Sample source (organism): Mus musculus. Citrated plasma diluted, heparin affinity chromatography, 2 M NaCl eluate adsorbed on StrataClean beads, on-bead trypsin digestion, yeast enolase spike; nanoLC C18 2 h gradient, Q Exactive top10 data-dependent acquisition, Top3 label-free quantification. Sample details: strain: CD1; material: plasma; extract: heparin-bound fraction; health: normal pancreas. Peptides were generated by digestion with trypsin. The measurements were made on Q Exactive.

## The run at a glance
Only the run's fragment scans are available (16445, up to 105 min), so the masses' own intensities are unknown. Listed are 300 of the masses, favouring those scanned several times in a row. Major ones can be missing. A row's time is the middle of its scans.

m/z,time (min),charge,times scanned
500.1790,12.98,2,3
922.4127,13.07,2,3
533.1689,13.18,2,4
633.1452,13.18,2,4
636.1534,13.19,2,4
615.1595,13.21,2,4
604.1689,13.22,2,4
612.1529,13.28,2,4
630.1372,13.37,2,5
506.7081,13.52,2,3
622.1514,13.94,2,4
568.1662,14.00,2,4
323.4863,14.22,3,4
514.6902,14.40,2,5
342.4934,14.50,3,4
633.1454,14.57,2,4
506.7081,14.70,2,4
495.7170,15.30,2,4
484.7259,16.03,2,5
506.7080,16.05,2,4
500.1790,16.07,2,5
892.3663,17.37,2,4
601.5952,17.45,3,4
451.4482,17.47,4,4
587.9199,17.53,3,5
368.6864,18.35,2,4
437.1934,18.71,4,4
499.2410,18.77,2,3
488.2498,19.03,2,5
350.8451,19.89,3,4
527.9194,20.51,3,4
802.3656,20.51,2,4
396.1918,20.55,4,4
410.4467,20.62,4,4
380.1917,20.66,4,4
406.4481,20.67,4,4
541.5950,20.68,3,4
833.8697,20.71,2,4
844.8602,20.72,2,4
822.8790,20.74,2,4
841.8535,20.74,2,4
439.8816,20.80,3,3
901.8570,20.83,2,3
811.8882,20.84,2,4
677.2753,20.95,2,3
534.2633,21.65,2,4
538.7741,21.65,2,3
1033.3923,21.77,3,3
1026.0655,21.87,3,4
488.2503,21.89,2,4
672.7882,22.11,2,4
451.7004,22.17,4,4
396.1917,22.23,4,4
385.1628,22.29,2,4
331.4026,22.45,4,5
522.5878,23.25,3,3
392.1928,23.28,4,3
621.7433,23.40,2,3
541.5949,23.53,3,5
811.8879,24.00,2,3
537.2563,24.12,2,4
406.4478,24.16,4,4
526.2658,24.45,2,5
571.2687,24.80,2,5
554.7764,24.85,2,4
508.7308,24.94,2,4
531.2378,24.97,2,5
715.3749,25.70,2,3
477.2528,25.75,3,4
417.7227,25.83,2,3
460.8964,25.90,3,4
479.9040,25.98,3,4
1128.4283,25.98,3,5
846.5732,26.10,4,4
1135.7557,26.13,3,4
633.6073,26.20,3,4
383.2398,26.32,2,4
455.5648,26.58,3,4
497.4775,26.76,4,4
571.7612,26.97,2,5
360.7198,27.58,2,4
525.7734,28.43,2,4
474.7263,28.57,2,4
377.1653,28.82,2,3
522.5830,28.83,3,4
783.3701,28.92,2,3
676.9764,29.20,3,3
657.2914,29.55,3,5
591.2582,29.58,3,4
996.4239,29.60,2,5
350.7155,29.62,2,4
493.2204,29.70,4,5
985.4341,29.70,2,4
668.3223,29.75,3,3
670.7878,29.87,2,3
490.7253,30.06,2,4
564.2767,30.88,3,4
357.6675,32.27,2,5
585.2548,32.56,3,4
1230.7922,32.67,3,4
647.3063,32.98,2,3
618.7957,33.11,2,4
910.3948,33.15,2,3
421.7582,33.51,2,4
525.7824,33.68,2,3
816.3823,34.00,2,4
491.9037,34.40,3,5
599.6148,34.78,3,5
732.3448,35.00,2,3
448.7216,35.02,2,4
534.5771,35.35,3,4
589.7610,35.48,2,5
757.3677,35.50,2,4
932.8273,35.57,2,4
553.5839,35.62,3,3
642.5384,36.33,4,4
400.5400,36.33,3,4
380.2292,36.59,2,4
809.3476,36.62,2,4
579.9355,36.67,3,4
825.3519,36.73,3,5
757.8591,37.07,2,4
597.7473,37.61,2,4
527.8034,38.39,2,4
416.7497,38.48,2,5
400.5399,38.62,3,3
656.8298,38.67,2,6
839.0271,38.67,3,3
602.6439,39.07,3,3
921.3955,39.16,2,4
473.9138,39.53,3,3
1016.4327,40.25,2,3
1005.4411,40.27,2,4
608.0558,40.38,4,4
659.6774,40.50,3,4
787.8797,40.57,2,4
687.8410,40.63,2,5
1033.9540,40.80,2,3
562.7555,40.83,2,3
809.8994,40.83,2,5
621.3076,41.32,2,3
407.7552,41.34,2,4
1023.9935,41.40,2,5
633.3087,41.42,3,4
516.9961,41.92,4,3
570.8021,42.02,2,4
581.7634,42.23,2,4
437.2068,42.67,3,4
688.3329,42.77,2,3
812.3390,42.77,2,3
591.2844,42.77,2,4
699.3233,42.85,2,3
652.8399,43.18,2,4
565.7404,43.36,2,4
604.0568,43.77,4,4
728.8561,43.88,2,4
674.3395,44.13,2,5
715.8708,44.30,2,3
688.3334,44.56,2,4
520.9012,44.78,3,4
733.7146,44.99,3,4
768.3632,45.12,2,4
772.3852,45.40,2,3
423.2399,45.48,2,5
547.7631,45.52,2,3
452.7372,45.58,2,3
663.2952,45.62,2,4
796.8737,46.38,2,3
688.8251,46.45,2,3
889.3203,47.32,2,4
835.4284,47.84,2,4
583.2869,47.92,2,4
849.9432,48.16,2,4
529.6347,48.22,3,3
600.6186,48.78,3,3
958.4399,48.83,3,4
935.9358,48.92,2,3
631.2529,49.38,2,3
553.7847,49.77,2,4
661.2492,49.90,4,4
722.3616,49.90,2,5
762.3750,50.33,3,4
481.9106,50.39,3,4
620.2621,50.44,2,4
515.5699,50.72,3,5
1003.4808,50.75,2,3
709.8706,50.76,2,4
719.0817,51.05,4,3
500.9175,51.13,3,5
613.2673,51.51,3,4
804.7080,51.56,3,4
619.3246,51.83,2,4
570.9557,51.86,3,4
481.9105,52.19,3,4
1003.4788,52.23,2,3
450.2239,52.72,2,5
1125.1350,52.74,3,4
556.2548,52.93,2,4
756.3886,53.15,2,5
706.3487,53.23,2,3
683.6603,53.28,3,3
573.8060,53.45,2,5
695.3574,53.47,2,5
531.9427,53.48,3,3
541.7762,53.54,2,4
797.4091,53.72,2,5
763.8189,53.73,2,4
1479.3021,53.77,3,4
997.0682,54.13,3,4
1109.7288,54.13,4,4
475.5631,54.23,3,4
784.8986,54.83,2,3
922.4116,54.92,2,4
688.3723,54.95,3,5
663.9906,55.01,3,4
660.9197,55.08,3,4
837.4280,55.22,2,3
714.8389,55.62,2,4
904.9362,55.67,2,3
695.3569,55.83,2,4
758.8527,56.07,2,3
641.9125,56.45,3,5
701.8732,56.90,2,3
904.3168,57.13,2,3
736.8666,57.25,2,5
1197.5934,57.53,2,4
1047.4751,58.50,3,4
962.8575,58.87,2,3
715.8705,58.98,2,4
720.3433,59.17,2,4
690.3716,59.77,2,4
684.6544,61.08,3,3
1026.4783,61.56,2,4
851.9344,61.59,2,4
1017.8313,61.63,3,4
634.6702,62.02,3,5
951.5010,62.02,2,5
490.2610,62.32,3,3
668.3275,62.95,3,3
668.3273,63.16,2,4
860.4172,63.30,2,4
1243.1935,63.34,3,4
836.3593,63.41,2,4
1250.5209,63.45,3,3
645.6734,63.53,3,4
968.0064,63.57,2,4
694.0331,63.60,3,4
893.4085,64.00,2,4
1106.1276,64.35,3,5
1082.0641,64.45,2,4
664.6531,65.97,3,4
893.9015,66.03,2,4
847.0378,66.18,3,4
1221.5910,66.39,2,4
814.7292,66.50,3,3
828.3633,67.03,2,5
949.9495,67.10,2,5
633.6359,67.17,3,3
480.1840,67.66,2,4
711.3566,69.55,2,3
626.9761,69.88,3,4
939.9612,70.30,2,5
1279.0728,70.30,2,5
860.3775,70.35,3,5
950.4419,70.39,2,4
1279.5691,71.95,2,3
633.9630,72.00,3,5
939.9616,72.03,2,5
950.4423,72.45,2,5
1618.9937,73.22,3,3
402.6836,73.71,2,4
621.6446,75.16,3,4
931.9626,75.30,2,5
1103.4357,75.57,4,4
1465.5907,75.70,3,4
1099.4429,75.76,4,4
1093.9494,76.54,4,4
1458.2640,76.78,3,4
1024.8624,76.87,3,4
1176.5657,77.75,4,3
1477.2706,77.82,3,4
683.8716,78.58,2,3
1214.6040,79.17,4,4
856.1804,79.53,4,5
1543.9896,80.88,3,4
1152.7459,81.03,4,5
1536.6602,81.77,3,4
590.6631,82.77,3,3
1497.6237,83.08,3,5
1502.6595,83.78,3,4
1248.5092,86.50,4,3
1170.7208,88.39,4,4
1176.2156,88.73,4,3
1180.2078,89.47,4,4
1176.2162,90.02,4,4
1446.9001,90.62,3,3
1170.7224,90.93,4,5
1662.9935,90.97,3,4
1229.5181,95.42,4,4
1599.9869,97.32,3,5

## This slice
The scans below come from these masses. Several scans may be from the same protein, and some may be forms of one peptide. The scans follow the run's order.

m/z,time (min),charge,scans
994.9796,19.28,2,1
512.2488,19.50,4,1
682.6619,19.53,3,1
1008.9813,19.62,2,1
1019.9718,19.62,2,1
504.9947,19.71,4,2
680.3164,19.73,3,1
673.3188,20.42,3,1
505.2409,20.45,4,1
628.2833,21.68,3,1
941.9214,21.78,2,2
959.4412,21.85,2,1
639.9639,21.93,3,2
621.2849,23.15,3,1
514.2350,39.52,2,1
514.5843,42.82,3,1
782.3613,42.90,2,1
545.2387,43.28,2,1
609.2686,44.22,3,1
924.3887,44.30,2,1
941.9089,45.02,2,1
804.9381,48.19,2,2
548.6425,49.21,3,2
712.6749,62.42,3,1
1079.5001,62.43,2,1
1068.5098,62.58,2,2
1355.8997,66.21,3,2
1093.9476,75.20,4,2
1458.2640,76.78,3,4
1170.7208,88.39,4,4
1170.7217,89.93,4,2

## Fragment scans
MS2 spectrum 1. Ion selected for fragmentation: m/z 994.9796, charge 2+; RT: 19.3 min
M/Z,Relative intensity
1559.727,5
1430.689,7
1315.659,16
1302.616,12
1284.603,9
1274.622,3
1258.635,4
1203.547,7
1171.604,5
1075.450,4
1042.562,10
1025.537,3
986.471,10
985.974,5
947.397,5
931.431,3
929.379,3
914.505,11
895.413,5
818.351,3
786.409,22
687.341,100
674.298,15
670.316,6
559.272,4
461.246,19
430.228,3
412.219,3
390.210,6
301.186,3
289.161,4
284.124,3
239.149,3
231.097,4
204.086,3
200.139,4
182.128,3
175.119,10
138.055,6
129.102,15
Peaks accounted for: 175.12 = y1, 182.13 = b2-H2O, 200.14 = b2, 231.10 = int(TE), 289.16 = y2, 301.19 = b3, 390.21 = y3, 412.22 = b4-H2O, 430.23 = b4, 461.25 = y4, 559.27 = b5, 670.32 = y6-NH3, 674.30 = b6, 687.34 = y6, 786.41 = y7, 818.35 = b8, 895.41 = y16(2+), 914.51 = y8, 929.38 = b9-H2O, 947.40 = b9, 985.97 = precursor-H2O(2+), 986.47 = precursor-NH3(2+), 1025.54 = y9-NH3, 1042.56 = y9, 1075.45 = b10, 1171.60 = y10, 1203.55 = b11, 1258.64 = y11, 1274.62 = a12, 1284.60 = b12-H2O, 1302.62 = b12, 1315.66 = y12, 1430.69 = y13, 1559.73 = y14
Top hit: KATEEDGSEQKVPEATNR (0.99)

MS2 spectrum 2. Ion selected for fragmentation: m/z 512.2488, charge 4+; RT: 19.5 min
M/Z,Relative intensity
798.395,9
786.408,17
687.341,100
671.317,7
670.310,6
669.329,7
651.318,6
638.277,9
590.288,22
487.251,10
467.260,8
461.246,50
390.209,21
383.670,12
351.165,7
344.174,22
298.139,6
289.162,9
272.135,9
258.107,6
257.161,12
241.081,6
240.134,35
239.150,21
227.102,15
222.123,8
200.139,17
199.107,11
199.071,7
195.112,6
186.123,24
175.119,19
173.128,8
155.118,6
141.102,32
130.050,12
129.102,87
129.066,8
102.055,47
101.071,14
Against scan 1, this peptide measures about 57.02 Da heavier. Shared peaks include scan 1's y1, y2, y3, y4, y6 and y7. Moved by the same mass: scan 1's b2 to 257.16, b4 to 487.25.
Peaks accounted for: 101.07 = immonium Q, 102.06 = immonium E, 175.12 = y1, 186.12 = b1, 199.11 = int(PE-CO), 222.12 = y4-H2O(2+), 227.10 = int(PE), 239.15 = b2-H2O, 240.13 = b2-NH3, 257.16 = b2, 258.11 = int(EQ), 272.14 = y2-NH3, 289.16 = y2, 298.14 = int(PEA), 344.17 = y6(2+), 390.21 = y3, 461.25 = y4, 487.25 = b4, 590.29 = y5, 669.33 = y6-H2O, 670.31 = y6-NH3, 671.32 = b12-H2O(2+), 687.34 = y6, 786.41 = y7
Top hit: [+57.0215]-KATEEDGSEQKVPEATNR (0.85); something unlisted (0.15)

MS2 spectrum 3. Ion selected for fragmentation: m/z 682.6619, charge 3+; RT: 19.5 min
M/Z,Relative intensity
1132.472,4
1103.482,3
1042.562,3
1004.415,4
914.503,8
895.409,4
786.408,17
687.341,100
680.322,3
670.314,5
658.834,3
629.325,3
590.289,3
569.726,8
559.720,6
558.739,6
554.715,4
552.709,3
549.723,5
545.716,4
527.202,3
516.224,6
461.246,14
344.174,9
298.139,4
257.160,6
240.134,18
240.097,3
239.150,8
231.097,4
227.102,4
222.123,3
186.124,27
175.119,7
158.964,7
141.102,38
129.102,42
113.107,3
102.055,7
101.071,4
Same neutral mass as scan 2, at another charge and at about the same time. Recurring here: scan 2's b1, b2, y1, y4, y5, y6, y6(2+) and y7.
Peaks accounted for: 101.07 = immonium Q, 102.06 = immonium E, 175.12 = y1, 186.12 = b1, 222.12 = y4-H2O(2+), 227.10 = int(PE), 231.10 = int(TE), 239.15 = b2-H2O, 240.13 = b2-NH3, 257.16 = b2, 298.14 = int(PEA), 344.17 = y6(2+), 461.25 = y4, 590.29 = y5, 670.31 = y6-NH3, 680.32 = b12(2+), 687.34 = y6, 786.41 = y7, 895.41 = y16(2+), 914.50 = y8, 1004.42 = b9, 1042.56 = y9, 1132.47 = b10
Top hit: [+57.0215]-KATEEDGSEQKVPEATNR (0.80); K[+57.0215]ATEEDGSEQKVPEATNR (0.05)

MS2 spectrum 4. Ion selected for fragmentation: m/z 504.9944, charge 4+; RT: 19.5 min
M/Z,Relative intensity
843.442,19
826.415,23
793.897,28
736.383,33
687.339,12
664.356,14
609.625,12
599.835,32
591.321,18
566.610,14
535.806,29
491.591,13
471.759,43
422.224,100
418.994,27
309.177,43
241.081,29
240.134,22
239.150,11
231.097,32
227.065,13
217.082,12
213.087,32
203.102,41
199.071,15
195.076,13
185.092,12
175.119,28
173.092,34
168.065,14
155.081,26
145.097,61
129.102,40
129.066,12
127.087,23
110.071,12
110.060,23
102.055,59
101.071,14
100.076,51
Peaks accounted for: 101.07 = immonium Q, 102.06 = immonium E, 145.10 = a2, 155.08 = b2-H2O, 173.09 = b2, 175.12 = y1, 199.07 = int(SE-H2O), 203.10 = int(TE-CO), 213.09 = int(TE-H2O), 217.08 = int(SE), 231.10 = int(TE), 309.18 = y5(2+), 422.22 = y7(2+), 471.76 = y8(2+), 535.81 = y9(2+), 591.32 = y10-NH3(2+), 599.84 = y10(2+), 664.36 = y11(2+), 736.38 = y13(2+), 793.90 = y14(2+), 826.42 = y7-NH3, 843.44 = y7
Top hit: ATEEDGSEQKVPEATNRR (0.99)

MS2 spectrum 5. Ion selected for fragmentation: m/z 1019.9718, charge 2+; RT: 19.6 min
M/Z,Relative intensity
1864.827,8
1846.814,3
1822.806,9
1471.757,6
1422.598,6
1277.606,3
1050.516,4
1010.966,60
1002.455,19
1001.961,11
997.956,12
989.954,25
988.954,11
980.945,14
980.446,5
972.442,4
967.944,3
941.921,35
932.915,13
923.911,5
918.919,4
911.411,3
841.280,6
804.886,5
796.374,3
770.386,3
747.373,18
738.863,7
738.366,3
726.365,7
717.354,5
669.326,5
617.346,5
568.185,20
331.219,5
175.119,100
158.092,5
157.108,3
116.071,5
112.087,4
Peaks accounted for: 112.09 = immonium R-NH3, 157.11 = y1-H2O, 158.09 = y1-NH3, 175.12 = y1, 331.22 = y2, 568.19 = b5, 617.35 = y5, 669.33 = int(PEATNR), 841.28 = b8, 923.91 = b17-H2O(2+), 932.92 = b17(2+), 1010.97 = precursor-H2O(2+), 1422.60 = b13, 1471.76 = y13, 1846.81 = b17-H2O, 1864.83 = b17
Top hit: ATEEDGSEQKVPEATNRR + a sodium ion in place of a proton (+21.982 Da) (site open) (0.40); something unlisted (0.60)

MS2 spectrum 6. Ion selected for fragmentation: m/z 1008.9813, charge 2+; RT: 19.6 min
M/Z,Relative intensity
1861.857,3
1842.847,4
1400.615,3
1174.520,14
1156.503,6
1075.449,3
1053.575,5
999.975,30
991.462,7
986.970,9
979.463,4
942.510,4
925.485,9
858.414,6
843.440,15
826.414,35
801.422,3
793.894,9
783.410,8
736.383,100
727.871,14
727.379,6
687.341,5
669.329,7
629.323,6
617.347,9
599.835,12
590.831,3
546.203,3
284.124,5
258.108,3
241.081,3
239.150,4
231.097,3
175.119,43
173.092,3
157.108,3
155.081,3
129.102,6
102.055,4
The same neutral mass as scan 4, at another charge and at about the same time. Recurring here: that scan's b2, y1, y7, y10(2+), y13(2+) and y14(2+).
Peaks accounted for: 102.06 = immonium E, 155.08 = b2-H2O, 157.11 = y1-H2O, 173.09 = b2, 175.12 = y1, 231.10 = int(TE), 258.11 = int(EQ), 284.12 = b3-H2O, 546.20 = b5, 590.83 = y10-H2O(2+), 599.84 = y10(2+), 617.35 = y5, 669.33 = int(PEATNR), 727.38 = y13-H2O(2+), 727.87 = y13-NH3(2+), 736.38 = y13(2+), 793.89 = y14(2+), 826.41 = y7-NH3, 843.44 = y7, 858.41 = y15(2+), 925.49 = y8-NH3, 942.51 = y8, 999.98 = precursor-H2O(2+), 1053.58 = y9-NH3, 1075.45 = b10, 1156.50 = b11-H2O, 1174.52 = b11, 1400.62 = b13, 1842.85 = b17
Top hit: ATEEDGSEQKVPEATNRR (0.99)

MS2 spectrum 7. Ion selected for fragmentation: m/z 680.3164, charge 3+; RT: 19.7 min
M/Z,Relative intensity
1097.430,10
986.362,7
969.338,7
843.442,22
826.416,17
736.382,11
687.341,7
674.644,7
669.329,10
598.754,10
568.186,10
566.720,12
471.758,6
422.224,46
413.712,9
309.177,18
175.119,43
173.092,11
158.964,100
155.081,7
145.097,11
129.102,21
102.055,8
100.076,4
Peaks accounted for: 102.06 = immonium E, 145.10 = a2, 155.08 = b2-H2O, 173.09 = b2, 175.12 = y1, 309.18 = y5(2+), 413.71 = y7-NH3(2+), 422.22 = y7(2+), 471.76 = y8(2+), 568.19 = b5, 598.75 = b11(2+), 669.33 = int(PEATNR), 674.64 = precursor-NH3(3+), 736.38 = y13(2+), 826.42 = y7-NH3, 843.44 = y7, 969.34 = b9, 1097.43 = b10
Top hit: ATEEDGSEQKVPEATNRR with a sodium ion in place of a proton (+21.982 Da) (unlocalised) (0.40); something unlisted (0.60)

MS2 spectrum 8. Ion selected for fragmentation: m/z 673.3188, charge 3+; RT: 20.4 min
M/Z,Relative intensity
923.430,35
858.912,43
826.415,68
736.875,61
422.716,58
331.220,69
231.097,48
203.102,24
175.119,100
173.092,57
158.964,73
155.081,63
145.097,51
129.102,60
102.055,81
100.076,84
Compared with scan 4, the neutral mass is about 0.99 Da heavier. Recurring here: scan 4's b2 and y1. Shifted by that mass, divided by the ion's charge: that scan's y7(2+) to 422.72, y13(2+) to 736.88.
Peaks accounted for: 102.06 = immonium E, 145.10 = a2, 155.08 = b2-H2O, 173.09 = b2, 175.12 = y1, 203.10 = int(TE-CO), 231.10 = int(TE), 331.22 = y2, 422.72 = y7(2+), 736.88 = y13(2+), 826.42 = y7-H2O, 858.91 = y15(2+), 923.43 = y16(2+)
Top hit: ATEEDGSEQKVPEATN[+0.9840]RR (0.90)

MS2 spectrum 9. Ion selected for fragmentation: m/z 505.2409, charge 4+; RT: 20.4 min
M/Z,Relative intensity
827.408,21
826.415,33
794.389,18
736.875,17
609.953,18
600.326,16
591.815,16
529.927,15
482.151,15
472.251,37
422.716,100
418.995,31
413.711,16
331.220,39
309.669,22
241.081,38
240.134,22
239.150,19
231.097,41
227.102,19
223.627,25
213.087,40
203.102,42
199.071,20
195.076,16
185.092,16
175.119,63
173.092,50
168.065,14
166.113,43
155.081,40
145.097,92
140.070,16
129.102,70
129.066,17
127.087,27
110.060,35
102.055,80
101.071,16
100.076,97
The same neutral mass as scan 8, in a different charge state and at about the same time. Shared peaks include scan 8's b2, y1, y2, y7(2+) and y13(2+).
Peaks accounted for: 101.07 = immonium Q, 102.06 = immonium E, 145.10 = a2, 155.08 = b2-H2O, 166.11 = y2(2+), 173.09 = b2, 175.12 = y1, 203.10 = int(TE-CO), 213.09 = int(TE-H2O), 223.63 = y3(2+), 227.10 = int(PE), 231.10 = int(TE), 309.67 = y5(2+), 331.22 = y2, 413.71 = y7-H2O(2+), 422.72 = y7(2+), 472.25 = y8(2+), 529.93 = y14(3+), 591.82 = y10-NH3(2+), 600.33 = y10(2+), 736.88 = y13(2+), 794.39 = y14(2+), 826.42 = y7-H2O
Top hit: ATEEDGSEQKVPEATN[+0.9840]RR (0.99)

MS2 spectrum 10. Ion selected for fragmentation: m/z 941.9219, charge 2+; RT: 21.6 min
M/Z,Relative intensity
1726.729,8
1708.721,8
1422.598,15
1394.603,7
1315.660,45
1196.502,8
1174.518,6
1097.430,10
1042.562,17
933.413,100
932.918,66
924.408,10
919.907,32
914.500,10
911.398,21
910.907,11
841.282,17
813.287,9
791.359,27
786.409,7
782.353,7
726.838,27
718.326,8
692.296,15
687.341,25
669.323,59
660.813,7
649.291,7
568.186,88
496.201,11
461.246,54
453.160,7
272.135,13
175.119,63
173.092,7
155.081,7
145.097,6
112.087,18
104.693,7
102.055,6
Against scan 1, the neutral mass is about 106.12 Da lighter. Recurring here: scan 1's y1, y4, y6, y7, y8, y9 and y12. Moved by the same mass: scan 1's b5 to 453.16 (b4 here), b6 to 568.19 (b5 here), b9 to 841.28 (b8 here), b11 to 1097.43 (b10 here), b12 to 1196.50 (b11 here).
Peaks accounted for: 102.06 = immonium E, 112.09 = immonium R-NH3, 145.10 = a2, 155.08 = b2-H2O, 173.09 = b2, 175.12 = y1, 272.14 = y2-NH3, 453.16 = b4, 461.25 = y4, 568.19 = b5, 687.34 = y6, 786.41 = y7, 813.29 = a8, 841.28 = b8, 914.50 = y8, 932.92 = precursor-H2O(2+), 933.41 = precursor-NH3(2+), 1042.56 = y9, 1097.43 = b10, 1196.50 = b11, 1315.66 = y12, 1394.60 = a13, 1422.60 = b13, 1708.72 = b16
Top hit: ATEEDGSEQKVPEATNR and a sodium ion in place of a proton (+21.982 Da), position not fixed by the fragments (0.90)

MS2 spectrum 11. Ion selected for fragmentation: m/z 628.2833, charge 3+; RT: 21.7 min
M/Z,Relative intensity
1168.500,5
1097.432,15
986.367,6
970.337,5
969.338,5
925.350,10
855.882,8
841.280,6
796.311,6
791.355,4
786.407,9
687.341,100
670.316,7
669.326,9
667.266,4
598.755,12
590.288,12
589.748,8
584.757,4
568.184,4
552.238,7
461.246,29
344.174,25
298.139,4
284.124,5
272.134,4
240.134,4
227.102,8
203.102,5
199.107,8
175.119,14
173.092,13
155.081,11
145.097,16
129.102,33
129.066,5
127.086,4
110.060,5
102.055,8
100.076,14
Same neutral mass as scan 10, at another charge and at about the same time. A modification may sit on another residue here, which would move the fragments between the two sites. Recurring here: that scan's b2, b8, b10, y1, y4, y6 and y7.
Peaks accounted for: 102.06 = immonium E, 145.10 = a2, 155.08 = b2-H2O, 173.09 = b2, 175.12 = y1, 199.11 = int(PE-CO), 227.10 = int(PE), 272.13 = y2-NH3, 284.12 = b3-H2O, 298.14 = int(PEA), 344.17 = y6(2+), 461.25 = y4, 589.75 = b11-H2O(2+), 590.29 = y5, 598.76 = b11(2+), 669.33 = y12(2+), 670.32 = y6-NH3, 687.34 = y6, 786.41 = y7, 791.36 = y14(2+), 841.28 = b8, 855.88 = y15(2+), 969.34 = b9, 970.34 = b9 isotope, 1097.43 = b10
Top hit: ATEEDGSEQKVPEATNR with a sodium ion in place of a proton (+21.982 Da) (unlocalised) (0.90)

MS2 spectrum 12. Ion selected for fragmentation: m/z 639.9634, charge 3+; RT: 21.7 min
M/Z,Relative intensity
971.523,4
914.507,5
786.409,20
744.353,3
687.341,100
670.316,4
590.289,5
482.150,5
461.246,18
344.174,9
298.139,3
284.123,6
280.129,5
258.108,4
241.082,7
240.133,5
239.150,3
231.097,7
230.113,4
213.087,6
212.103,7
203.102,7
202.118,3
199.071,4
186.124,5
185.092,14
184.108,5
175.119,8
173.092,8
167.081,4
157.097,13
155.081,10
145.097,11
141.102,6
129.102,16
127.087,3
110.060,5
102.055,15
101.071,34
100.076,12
Peaks accounted for: 101.07 = immonium Q, 102.06 = immonium E, 145.10 = a2, 155.08 = b2-H2O, 173.09 = b2, 175.12 = y1, 203.10 = int(TE-CO), 213.09 = int(TE-H2O), 231.10 = int(TE), 280.13 = int(PEA-H2O), 284.12 = b3-H2O, 298.14 = int(PEA), 344.17 = y6(2+), 461.25 = y4, 590.29 = y5, 670.32 = y6-NH3, 687.34 = y6, 744.35 = y13(2+), 786.41 = y7, 914.51 = y8
Top hit: ATEEDGSE[+57.0215]QKVPEATNR (0.30); ATEEDGSEQK[+57.0215]VPEATNR (0.15); ATEED[+57.0215]GSEQKVPEATNR (0.10); [+57.0215]-ATEEDGSEQKVPEATNR (0.10); something unlisted (0.35)

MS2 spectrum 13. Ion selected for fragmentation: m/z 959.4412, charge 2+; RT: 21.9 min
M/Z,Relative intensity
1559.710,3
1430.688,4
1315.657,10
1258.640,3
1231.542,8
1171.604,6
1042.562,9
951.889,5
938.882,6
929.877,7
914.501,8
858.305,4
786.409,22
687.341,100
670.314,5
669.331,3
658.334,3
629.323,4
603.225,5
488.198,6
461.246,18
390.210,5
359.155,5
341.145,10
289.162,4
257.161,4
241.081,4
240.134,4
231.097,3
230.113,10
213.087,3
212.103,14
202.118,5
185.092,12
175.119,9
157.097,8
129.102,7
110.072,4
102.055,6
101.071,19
Compared with scan 10, the neutral mass is about 35.04 Da heavier. Shared peaks include that scan's y1, y4, y6, y7, y8, y9 and y12. Moved by the same mass: that scan's b4 to 488.20, b5 to 603.23, b11 to 1231.54.
Peaks accounted for: 101.07 = a1, 102.06 = immonium E, 175.12 = y1, 202.12 = a2, 212.10 = b2-H2O, 213.09 = int(TE-H2O), 230.11 = b2, 231.10 = int(TE), 257.16 = int(QK), 289.16 = y2, 341.15 = b3-H2O, 359.16 = b3, 390.21 = y3, 461.25 = y4, 488.20 = b4, 603.23 = b5, 658.33 = y12(2+), 669.33 = y6-H2O, 670.31 = y6-NH3, 687.34 = y6, 786.41 = y7, 858.31 = b8-H2O, 914.50 = y8, 1042.56 = y9, 1171.60 = y10, 1231.54 = b11, 1258.64 = y11, 1315.66 = y12, 1430.69 = y13
Top hit: [+57.0215]-ATEEDGSEQKVPEATNR (0.75); something unlisted (0.25)

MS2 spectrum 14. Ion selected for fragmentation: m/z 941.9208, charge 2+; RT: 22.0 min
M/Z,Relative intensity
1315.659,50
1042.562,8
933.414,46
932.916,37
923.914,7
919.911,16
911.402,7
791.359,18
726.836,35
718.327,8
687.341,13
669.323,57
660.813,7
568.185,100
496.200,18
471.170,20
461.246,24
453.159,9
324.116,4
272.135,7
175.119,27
Peaks accounted for: 175.12 = y1, 272.14 = y2-NH3, 324.12 = b3, 453.16 = b4, 461.25 = y4, 568.19 = b5, 687.34 = y6, 932.92 = precursor-H2O(2+), 933.41 = precursor-NH3(2+), 1042.56 = y9, 1315.66 = y12
Top hit: ATEEDGSEQKVPEATNR, carrying a sodium ion in place of a proton (+21.982 Da) at an undetermined site (0.40); something unlisted (0.60)

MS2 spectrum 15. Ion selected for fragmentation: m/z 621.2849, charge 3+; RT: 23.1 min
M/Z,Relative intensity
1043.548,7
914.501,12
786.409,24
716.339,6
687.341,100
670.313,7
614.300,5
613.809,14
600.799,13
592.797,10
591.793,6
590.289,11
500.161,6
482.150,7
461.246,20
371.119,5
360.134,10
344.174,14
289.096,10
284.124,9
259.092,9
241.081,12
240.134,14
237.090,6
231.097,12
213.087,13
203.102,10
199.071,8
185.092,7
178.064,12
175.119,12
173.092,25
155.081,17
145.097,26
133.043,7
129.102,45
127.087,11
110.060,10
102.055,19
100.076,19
Against scan 9, this peptide measures about 156.10 Da lighter. The peaks in common include scan 9's b2 and y1. Moved by the same mass, divided by the ion's charge: scan 9's y14(2+) to 716.34 (y13(2+) here).
Peaks accounted for: 102.06 = immonium E, 145.10 = a2, 155.08 = b2-H2O, 173.09 = b2, 175.12 = y1, 203.10 = int(TE-CO), 213.09 = int(TE-H2O), 231.10 = int(TE), 241.08 = int(EE-H2O), 259.09 = int(EE), 284.12 = b3-H2O, 344.17 = y6(2+), 461.25 = y4, 590.29 = y5, 670.31 = y6-NH3, 687.34 = y6, 716.34 = y13(2+), 786.41 = y7, 914.50 = y8, 1043.55 = y9
Top hit: ATEEDGSEQ[+0.9840]KVPEATNR (0.98)

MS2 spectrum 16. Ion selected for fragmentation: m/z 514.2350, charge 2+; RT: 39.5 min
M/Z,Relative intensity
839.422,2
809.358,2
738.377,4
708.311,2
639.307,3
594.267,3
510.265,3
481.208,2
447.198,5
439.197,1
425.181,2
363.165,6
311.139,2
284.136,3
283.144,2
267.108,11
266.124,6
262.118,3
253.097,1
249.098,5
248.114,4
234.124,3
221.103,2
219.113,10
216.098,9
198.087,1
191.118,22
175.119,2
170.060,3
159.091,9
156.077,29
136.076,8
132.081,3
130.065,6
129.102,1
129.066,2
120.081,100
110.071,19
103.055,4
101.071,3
Peaks accounted for: 101.07 = immonium Q, 110.07 = immonium H, 120.08 = immonium F, 136.08 = immonium Y, 156.08 = y1, 191.12 = a2, 198.09 = int(TN-H2O), 216.10 = int(TN), 219.11 = b2, 234.12 = int(NF-CO), 262.12 = int(NF), 266.12 = y2-H2O, 267.11 = y2-NH3, 283.14 = int(FY-CO), 284.14 = y2, 311.14 = int(FY), 363.17 = int(TNF), 425.18 = int(NFY), 439.20 = int(FYQ), 447.20 = y3, 594.27 = y4, 708.31 = y5, 809.36 = y6
Top hit: FATNFYQH (0.99)

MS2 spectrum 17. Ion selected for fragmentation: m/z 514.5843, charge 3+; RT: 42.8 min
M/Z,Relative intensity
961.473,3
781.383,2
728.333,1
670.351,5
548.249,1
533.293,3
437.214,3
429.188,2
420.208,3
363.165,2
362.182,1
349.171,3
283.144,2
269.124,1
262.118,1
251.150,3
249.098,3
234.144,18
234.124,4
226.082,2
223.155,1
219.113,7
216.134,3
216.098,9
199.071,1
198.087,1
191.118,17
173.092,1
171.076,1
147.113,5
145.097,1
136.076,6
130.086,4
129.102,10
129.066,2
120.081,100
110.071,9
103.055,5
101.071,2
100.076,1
Relative to scan 16, this peptide measures about 514.28 Da heavier. Shared peaks include that scan's b2. Shifted by that mass: scan 16's y1 to 670.35 (y6 here), y3 to 961.47 (y8 here).
Peaks accounted for: 101.07 = immonium Q, 110.07 = immonium H, 120.08 = immonium F, 129.10 = y1-H2O, 130.09 = y1-NH3, 136.08 = immonium Y, 145.10 = int(AT-CO), 147.11 = y1, 173.09 = int(AT), 191.12 = a2, 198.09 = int(TN-H2O), 216.10 = int(TN), 216.13 = y2-H2O, 219.11 = b2, 223.16 = int(HL-CO), 234.12 = int(NF-CO), 234.14 = y2, 251.15 = int(HL), 262.12 = int(NF), 349.17 = y3, 363.17 = int(TNF), 420.21 = y4, 429.19 = int(YQH), 437.21 = int(HLAD), 533.29 = y5, 670.35 = y6, 781.38 = y7-NH3, 961.47 = y8
Top hit: FATNFYQHLADSK (0.99)

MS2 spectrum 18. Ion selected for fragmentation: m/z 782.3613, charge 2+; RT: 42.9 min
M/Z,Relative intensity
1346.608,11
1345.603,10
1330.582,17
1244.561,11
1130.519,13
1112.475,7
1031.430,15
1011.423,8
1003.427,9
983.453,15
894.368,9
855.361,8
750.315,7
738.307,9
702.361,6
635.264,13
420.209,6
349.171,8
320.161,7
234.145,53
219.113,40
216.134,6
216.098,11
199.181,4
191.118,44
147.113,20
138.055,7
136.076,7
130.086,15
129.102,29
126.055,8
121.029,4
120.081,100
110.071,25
Peaks accounted for: none made
Top hit: not identified

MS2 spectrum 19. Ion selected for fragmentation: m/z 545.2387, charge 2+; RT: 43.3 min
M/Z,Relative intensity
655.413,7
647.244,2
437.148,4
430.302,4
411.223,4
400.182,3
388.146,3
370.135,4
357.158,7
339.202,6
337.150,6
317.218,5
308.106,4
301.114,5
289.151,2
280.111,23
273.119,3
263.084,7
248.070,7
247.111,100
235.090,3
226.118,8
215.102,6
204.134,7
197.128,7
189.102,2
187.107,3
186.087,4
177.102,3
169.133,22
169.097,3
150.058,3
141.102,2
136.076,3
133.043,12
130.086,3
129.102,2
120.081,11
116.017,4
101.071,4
Peaks accounted for: 101.07 = immonium Q, 133.04 = immonium C(cam), 150.06 = y1, 187.11 = a2, 215.10 = b2, 247.11 = y2, 273.12 = int(GQS), 301.11 = int(DGQ), 357.16 = int(C[+57.0215]PV), 388.15 = int(DGQS), 400.18 = b4, 647.24 = b6
Top hit: VDGQSC[+57.0215]PVPM (0.99)

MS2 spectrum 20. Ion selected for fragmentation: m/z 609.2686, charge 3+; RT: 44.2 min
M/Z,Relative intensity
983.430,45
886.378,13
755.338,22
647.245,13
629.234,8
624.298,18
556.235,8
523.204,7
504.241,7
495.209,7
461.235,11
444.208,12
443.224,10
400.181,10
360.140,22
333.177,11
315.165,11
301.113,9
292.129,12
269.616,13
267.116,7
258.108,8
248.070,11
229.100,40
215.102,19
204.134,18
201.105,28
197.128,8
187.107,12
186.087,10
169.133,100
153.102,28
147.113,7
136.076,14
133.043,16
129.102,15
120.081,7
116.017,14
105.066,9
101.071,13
Against scan 19, this peptide measures about 736.32 Da heavier. Recurring here: scan 19's b2, b4 and b6. Shifted by that mass: that scan's y1 to 886.38 (y7 here), y2 to 983.43 (y8 here).
Peaks accounted for: 101.07 = immonium Q, 129.10 = y1-H2O, 133.04 = immonium C(cam), 136.08 = immonium Y, 147.11 = y1, 187.11 = a2, 204.13 = y2, 215.10 = b2, 301.11 = int(DGQ), 315.17 = y3-H2O, 333.18 = y3, 360.14 = int(PMM), 400.18 = b4, 443.22 = y4-H2O, 444.21 = y4-NH3, 461.24 = y4, 523.20 = int(PMMY), 624.30 = y5, 629.23 = b6-H2O, 647.25 = b6, 755.34 = y6, 886.38 = y7, 983.43 = y8
Top hit: VDGQSC[+57.0215]PVPMMYQEGK (0.99)

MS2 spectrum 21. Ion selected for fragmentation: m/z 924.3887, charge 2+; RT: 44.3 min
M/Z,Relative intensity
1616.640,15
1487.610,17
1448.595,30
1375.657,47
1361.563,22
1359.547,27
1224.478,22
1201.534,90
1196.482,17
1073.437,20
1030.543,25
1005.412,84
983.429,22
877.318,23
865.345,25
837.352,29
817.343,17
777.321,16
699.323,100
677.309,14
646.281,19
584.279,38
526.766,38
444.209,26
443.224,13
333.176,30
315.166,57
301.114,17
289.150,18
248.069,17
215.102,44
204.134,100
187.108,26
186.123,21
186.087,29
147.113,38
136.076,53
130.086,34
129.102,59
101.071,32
Compared with scan 20, the neutral mass is about 21.98 Da heavier. Recurring here: scan 20's b2, y1 and y2. Moved by the same mass: scan 20's y5 to 646.28, y6 to 777.32, y8 to 1005.41.
Peaks accounted for: 101.07 = immonium Q, 129.10 = y1-H2O, 130.09 = y1-NH3, 136.08 = immonium Y, 147.11 = y1, 186.09 = int(GQ), 186.12 = y2-H2O, 187.11 = a2, 204.13 = y2, 215.10 = b2, 248.07 = int(SC[+57.0215]), 301.11 = int(DGQ), 646.28 = y5, 777.32 = y6, 817.34 = y14(2+), 1005.41 = y8, 1201.53 = y10, 1361.56 = y11, 1448.60 = y12, 1616.64 = y14-NH3
Top hit: VDGQSC[+57.0215]PVPMMYQEGK and a sodium ion in place of a proton (+21.982 Da), position not fixed by the fragments (0.90)

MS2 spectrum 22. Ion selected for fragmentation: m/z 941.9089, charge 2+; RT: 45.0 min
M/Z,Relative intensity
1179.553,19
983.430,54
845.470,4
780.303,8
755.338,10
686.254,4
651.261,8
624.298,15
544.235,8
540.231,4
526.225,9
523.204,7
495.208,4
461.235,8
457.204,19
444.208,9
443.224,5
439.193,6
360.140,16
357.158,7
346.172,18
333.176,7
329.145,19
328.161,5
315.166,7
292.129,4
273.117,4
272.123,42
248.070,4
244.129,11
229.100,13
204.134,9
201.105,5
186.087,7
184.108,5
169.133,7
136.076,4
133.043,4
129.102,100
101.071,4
Against scan 20, the neutral mass is about 57.02 Da heavier. Recurring here: scan 20's y2, y3, y4, y5, y6 and y8. Shifted by that mass: that scan's b2 to 272.12, b4 to 457.20.
Peaks accounted for: 101.07 = immonium Q, 129.10 = a1, 133.04 = immonium C(cam), 136.08 = immonium Y, 186.09 = int(GQ), 201.11 = int(PM-CO), 204.13 = y2, 229.10 = int(PM), 244.13 = a2, 248.07 = int(SC[+57.0215]), 272.12 = b2, 273.12 = int(GQS), 292.13 = int(YQ), 315.17 = y3-H2O, 329.15 = b3, 333.18 = y3, 357.16 = int(C[+57.0215]PV), 360.14 = int(PMM), 439.19 = b4-H2O, 443.22 = y4-H2O, 444.21 = y4-NH3, 457.20 = b4, 461.24 = y4, 523.20 = int(PMMY), 526.23 = b5-H2O, 544.24 = b5, 624.30 = y5, 651.26 = int(PMMYQ), 686.25 = b6-H2O, 755.34 = y6, 780.30 = int(PMMYQE), 983.43 = y8, 1179.55 = y10
Top hit: [+57.0215]-VDGQSC[+57.0215]PVPMMYQEGK (0.70); something unlisted (0.30)

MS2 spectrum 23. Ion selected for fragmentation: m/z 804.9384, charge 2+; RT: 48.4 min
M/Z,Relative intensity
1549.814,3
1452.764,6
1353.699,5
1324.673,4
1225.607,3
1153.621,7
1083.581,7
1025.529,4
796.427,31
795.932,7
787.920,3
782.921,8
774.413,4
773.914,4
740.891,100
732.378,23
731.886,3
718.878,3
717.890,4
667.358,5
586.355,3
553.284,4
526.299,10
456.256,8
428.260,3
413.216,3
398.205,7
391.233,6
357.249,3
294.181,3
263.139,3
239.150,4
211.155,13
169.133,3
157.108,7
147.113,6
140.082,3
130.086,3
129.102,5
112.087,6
Peaks accounted for: 112.09 = immonium R-NH3, 129.10 = y1-H2O, 130.09 = y1-NH3, 147.11 = y1, 239.15 = b2-NH3, 294.18 = y2, 391.23 = y3, 428.26 = a4, 456.26 = b4, 553.28 = b10(2+), 717.89 = y13-H2O(2+), 731.89 = b13(2+), 795.93 = precursor-H2O(2+), 796.43 = precursor-NH3(2+), 1153.62 = y10, 1353.70 = y12, 1452.76 = y13
Top hit: RVAEGTQVLELPFK plus a sodium ion in place of a proton (+21.982 Da), site not determined (0.90)

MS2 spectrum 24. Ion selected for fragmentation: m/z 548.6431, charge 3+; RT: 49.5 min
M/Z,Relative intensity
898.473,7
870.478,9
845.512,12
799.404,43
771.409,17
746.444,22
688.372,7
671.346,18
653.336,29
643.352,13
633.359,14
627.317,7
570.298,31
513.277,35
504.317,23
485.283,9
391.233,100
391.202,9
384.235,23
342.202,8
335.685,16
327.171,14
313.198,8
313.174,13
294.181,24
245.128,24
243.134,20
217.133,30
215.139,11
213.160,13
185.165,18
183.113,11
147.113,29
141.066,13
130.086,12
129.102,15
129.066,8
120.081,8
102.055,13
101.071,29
Against scan 23, the neutral mass is about 35.05 Da heavier. Recurring here: that scan's y1, y2 and y3.
Peaks accounted for: 101.07 = immonium Q, 102.06 = immonium E, 120.08 = immonium F, 129.10 = y1-H2O, 130.09 = y1-NH3, 147.11 = y1, 185.17 = int(VL-CO), 213.16 = int(VL), 215.14 = int(LE-CO), 217.13 = int(PF-CO), 243.13 = int(LE), 245.13 = int(PF), 294.18 = y2, 313.20 = b2, 327.17 = b6-H2O(2+), 342.20 = int(VLE), 384.24 = b3, 391.20 = b7-H2O(2+), 391.23 = y3, 485.28 = a4, 504.32 = y4, 513.28 = b4, 570.30 = b5, 633.36 = y5, 643.35 = a6, 653.34 = b6-H2O, 671.35 = b6, 746.44 = y6, 771.41 = a7, 799.40 = b7, 845.51 = y7, 870.48 = a8, 898.47 = b8
Top hit: [+57.0215]-RVAEGTQVLELPFK (0.75); something unlisted (0.25)

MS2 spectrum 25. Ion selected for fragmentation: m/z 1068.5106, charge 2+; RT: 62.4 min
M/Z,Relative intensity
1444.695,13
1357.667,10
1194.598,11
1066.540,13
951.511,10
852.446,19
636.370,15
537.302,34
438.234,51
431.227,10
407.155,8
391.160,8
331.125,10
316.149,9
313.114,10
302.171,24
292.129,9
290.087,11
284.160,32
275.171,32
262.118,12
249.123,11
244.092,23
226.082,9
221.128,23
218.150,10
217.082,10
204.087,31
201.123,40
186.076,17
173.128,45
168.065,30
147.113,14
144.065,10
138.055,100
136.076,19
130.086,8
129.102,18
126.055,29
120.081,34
Peaks accounted for: 120.08 = immonium F, 129.10 = y1-H2O, 130.09 = y1-NH3, 136.08 = immonium Y, 147.11 = y1, 173.13 = a2, 201.12 = b2, 217.08 = int(ES), 218.15 = y2, 221.13 = int(TF-CO), 226.08 = int(NE-H2O), 244.09 = int(NE), 249.12 = int(TF), 262.12 = int(FN), 275.17 = y3, 284.16 = b3-H2O, 292.13 = int(YQ), 302.17 = b3, 313.11 = int(NES-H2O), 316.15 = int(VSE), 331.13 = int(NES), 391.16 = int(FNE), 407.16 = int(YQD), 431.23 = b4-H2O, 438.23 = y4, 537.30 = y5, 636.37 = y6, 852.45 = y8, 951.51 = y9, 1066.54 = y10, 1194.60 = y11, 1357.67 = y12, 1444.70 = y13
Top hit: SLTFNESYQDVSEVVYGAK (0.99)

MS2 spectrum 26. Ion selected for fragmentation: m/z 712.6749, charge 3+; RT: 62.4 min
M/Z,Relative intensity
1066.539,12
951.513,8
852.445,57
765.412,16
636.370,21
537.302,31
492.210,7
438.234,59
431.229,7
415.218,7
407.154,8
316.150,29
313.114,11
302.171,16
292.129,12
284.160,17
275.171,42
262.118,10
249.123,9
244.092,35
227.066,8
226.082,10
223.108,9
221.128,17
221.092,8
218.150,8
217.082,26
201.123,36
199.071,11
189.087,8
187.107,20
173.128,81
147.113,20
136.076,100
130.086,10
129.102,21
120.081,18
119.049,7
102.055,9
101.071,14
Same neutral mass as scan 25, at another charge and at about the same time. Shared peaks include that scan's y2, y3, y4, y5, y6, y8, y9 and y10.
Peaks accounted for: 101.07 = immonium Q, 102.06 = immonium E, 120.08 = immonium F, 129.10 = y1-H2O, 130.09 = y1-NH3, 136.08 = immonium Y, 147.11 = y1, 173.13 = a2, 187.11 = int(VS), 189.09 = int(ES-CO), 199.07 = int(ES-H2O), 201.12 = b2, 217.08 = int(ES), 218.15 = y2, 221.09 = int(YG), 221.13 = int(TF-CO), 226.08 = int(NE-H2O), 244.09 = int(NE), 249.12 = int(TF), 262.12 = int(FN), 275.17 = y3, 284.16 = b3-H2O, 292.13 = int(YQ), 302.17 = b3, 316.15 = int(VSE), 407.15 = int(YQD), 415.22 = int(VSEV), 431.23 = b4-H2O, 438.23 = y4, 492.21 = int(TFNE), 537.30 = y5, 636.37 = y6, 765.41 = y7, 852.45 = y8, 951.51 = y9, 1066.54 = y10
Top hit: SLTFNESYQDVSEVVYGAK (0.99)

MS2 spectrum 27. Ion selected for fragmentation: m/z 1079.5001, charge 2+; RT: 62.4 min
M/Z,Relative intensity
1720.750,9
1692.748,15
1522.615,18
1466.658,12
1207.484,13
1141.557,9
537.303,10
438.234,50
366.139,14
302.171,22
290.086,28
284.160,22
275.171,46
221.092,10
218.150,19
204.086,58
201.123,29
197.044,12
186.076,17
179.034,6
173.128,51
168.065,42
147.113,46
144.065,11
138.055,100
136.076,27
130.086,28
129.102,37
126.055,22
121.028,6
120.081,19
Compared with scan 25, the neutral mass is about 21.98 Da heavier. Shared peaks include scan 25's b2, b3, y1, y2, y3, y4 and y5.
Peaks accounted for: 120.08 = immonium F, 129.10 = y1-H2O, 130.09 = y1-NH3, 136.08 = immonium Y, 147.11 = y1, 173.13 = a2, 201.12 = b2, 218.15 = y2, 221.09 = int(YG), 275.17 = y3, 284.16 = b3-H2O, 302.17 = b3, 438.23 = y4, 537.30 = y5, 1207.48 = b10, 1522.62 = b13, 1692.75 = y15-NH3, 1720.75 = b15
Top hit: SLTFNESYQDVSEVVYGAK with a sodium ion in place of a proton (+21.982 Da); the site is not settled (0.90)

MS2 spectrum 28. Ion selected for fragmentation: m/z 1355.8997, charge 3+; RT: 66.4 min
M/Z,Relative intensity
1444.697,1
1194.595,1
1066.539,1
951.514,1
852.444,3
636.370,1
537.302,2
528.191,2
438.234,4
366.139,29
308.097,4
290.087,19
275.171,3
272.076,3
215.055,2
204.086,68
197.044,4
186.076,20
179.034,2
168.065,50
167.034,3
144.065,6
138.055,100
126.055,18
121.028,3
Peaks accounted for: none made
Top hit: none found

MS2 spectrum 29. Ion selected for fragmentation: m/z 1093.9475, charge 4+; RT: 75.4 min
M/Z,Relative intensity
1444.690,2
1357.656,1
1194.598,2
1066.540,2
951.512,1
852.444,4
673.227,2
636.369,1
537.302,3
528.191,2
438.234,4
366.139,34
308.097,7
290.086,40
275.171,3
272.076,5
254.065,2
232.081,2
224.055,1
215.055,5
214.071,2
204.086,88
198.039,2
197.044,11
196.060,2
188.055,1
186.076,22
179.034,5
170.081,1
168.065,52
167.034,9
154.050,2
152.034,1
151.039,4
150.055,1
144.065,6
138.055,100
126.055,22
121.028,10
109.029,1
Peaks accounted for: none made
Top hit: no peptide assigned

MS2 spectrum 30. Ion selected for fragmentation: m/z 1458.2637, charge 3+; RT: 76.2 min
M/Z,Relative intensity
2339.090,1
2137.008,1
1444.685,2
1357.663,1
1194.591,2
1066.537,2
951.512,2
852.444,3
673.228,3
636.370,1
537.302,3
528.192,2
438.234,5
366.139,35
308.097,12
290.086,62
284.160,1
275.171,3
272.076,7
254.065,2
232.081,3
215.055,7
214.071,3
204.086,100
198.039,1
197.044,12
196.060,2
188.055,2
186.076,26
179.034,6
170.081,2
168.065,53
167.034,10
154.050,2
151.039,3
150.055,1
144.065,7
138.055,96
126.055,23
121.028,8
Peaks accounted for: none made
Top hit: unknown

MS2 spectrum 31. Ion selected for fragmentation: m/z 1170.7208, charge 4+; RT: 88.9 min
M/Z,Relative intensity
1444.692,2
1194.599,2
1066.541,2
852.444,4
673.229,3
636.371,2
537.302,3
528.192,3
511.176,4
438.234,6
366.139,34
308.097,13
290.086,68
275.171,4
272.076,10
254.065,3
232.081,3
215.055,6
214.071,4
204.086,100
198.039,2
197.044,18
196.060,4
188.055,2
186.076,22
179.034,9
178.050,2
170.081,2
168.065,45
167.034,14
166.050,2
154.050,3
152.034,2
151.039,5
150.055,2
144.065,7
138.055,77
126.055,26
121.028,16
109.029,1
Peaks accounted for: none made
Top hit: not identified

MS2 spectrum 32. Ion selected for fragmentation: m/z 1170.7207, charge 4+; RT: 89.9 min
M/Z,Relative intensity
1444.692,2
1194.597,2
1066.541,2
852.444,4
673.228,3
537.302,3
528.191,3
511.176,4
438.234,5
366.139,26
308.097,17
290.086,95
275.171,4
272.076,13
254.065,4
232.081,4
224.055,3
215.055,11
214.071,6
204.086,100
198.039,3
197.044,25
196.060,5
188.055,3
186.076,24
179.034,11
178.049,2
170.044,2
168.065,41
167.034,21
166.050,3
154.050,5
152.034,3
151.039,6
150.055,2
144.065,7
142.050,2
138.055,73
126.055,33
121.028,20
Peaks accounted for: none made
Top hit: unassigned

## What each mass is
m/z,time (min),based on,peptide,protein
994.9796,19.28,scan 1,KATEEDGSEQKVPEATNR,Serpinc1
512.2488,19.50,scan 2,[+57.0215]-KATEEDGSEQKVPEATNR,Serpinc1
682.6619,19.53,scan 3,[+57.0215]-KATEEDGSEQKVPEATNR (site uncertain),Serpinc1
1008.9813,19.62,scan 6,ATEEDGSEQKVPEATNRR,Serpinc1
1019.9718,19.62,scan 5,"ATEEDGSEQKVPEATNRR plus a sodium ion in place of a proton (+21.982 Da), site not determined (only a guess)","Serpinc1, if the peptide is right"
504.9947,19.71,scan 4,ATEEDGSEQKVPEATNRR,Serpinc1
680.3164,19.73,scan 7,ATEEDGSEQKVPEATNRR with a sodium ion in place of a proton (+21.982 Da); the site is not settled (only a guess),"Serpinc1, if the peptide is right"
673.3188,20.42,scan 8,ATEEDGSEQKVPEATN[+0.9840]RR,Serpinc1
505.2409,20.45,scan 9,ATEEDGSEQKVPEATN[+0.9840]RR,Serpinc1
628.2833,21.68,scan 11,"ATEEDGSEQKVPEATNR plus a sodium ion in place of a proton (+21.982 Da), site not determined",Serpinc1
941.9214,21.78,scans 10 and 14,"ATEEDGSEQKVPEATNR plus a sodium ion in place of a proton (+21.982 Da), site not determined",Serpinc1
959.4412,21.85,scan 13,[+57.0215]-ATEEDGSEQKVPEATNR (uncertain),"Serpinc1, if the peptide is right"
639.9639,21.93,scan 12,ATEEDGSE[+57.0215]QKVPEATNR (only a guess),"Serpinc1, if the peptide is right"
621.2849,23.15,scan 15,ATEEDGSEQ[+0.9840]KVPEATNR,Serpinc1
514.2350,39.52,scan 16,FATNFYQH,Serpinc1
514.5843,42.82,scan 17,FATNFYQHLADSK,Serpinc1
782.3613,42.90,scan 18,unknown,-
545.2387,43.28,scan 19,VDGQSC[+57.0215]PVPM,Serpinc1
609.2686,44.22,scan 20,VDGQSC[+57.0215]PVPMMYQEGK,Serpinc1
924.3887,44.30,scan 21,VDGQSC[+57.0215]PVPMMYQEGK + a sodium ion in place of a proton (+21.982 Da) (site open),Serpinc1
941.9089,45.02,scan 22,[+57.0215]-VDGQSC[+57.0215]PVPMMYQEGK (uncertain),"Serpinc1, if the peptide is right"
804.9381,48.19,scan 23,RVAEGTQVLELPFK with a sodium ion in place of a proton (+21.982 Da); the site is not settled,Serpinc1
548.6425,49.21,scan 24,[+57.0215]-RVAEGTQVLELPFK (uncertain),"Serpinc1, if the peptide is right"
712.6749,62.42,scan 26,SLTFNESYQDVSEVVYGAK,Serpinc1
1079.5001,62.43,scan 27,"SLTFNESYQDVSEVVYGAK and a sodium ion in place of a proton (+21.982 Da), position not fixed by the fragments",Serpinc1
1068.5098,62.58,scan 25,SLTFNESYQDVSEVVYGAK,Serpinc1
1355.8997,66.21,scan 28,unknown,-
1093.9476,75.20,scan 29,unknown,-
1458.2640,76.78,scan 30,unknown,-
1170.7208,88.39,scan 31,unknown,-
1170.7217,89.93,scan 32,unknown,-

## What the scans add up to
- Scans 1, 2, 3, 4, 6, 8, 9, 10, 11, 15, 16, 17, 19, 20, 21, 23, 25, 26 and 27: 9 peptides of Antithrombin-III (Serpinc1, P32261). These scans cover residues 62-80, 91-103, 184-202, 275-290 and 295-308 of its 465 residues. Scans 5, 7, 12, 13, 14, 22 and 24 may belong here too.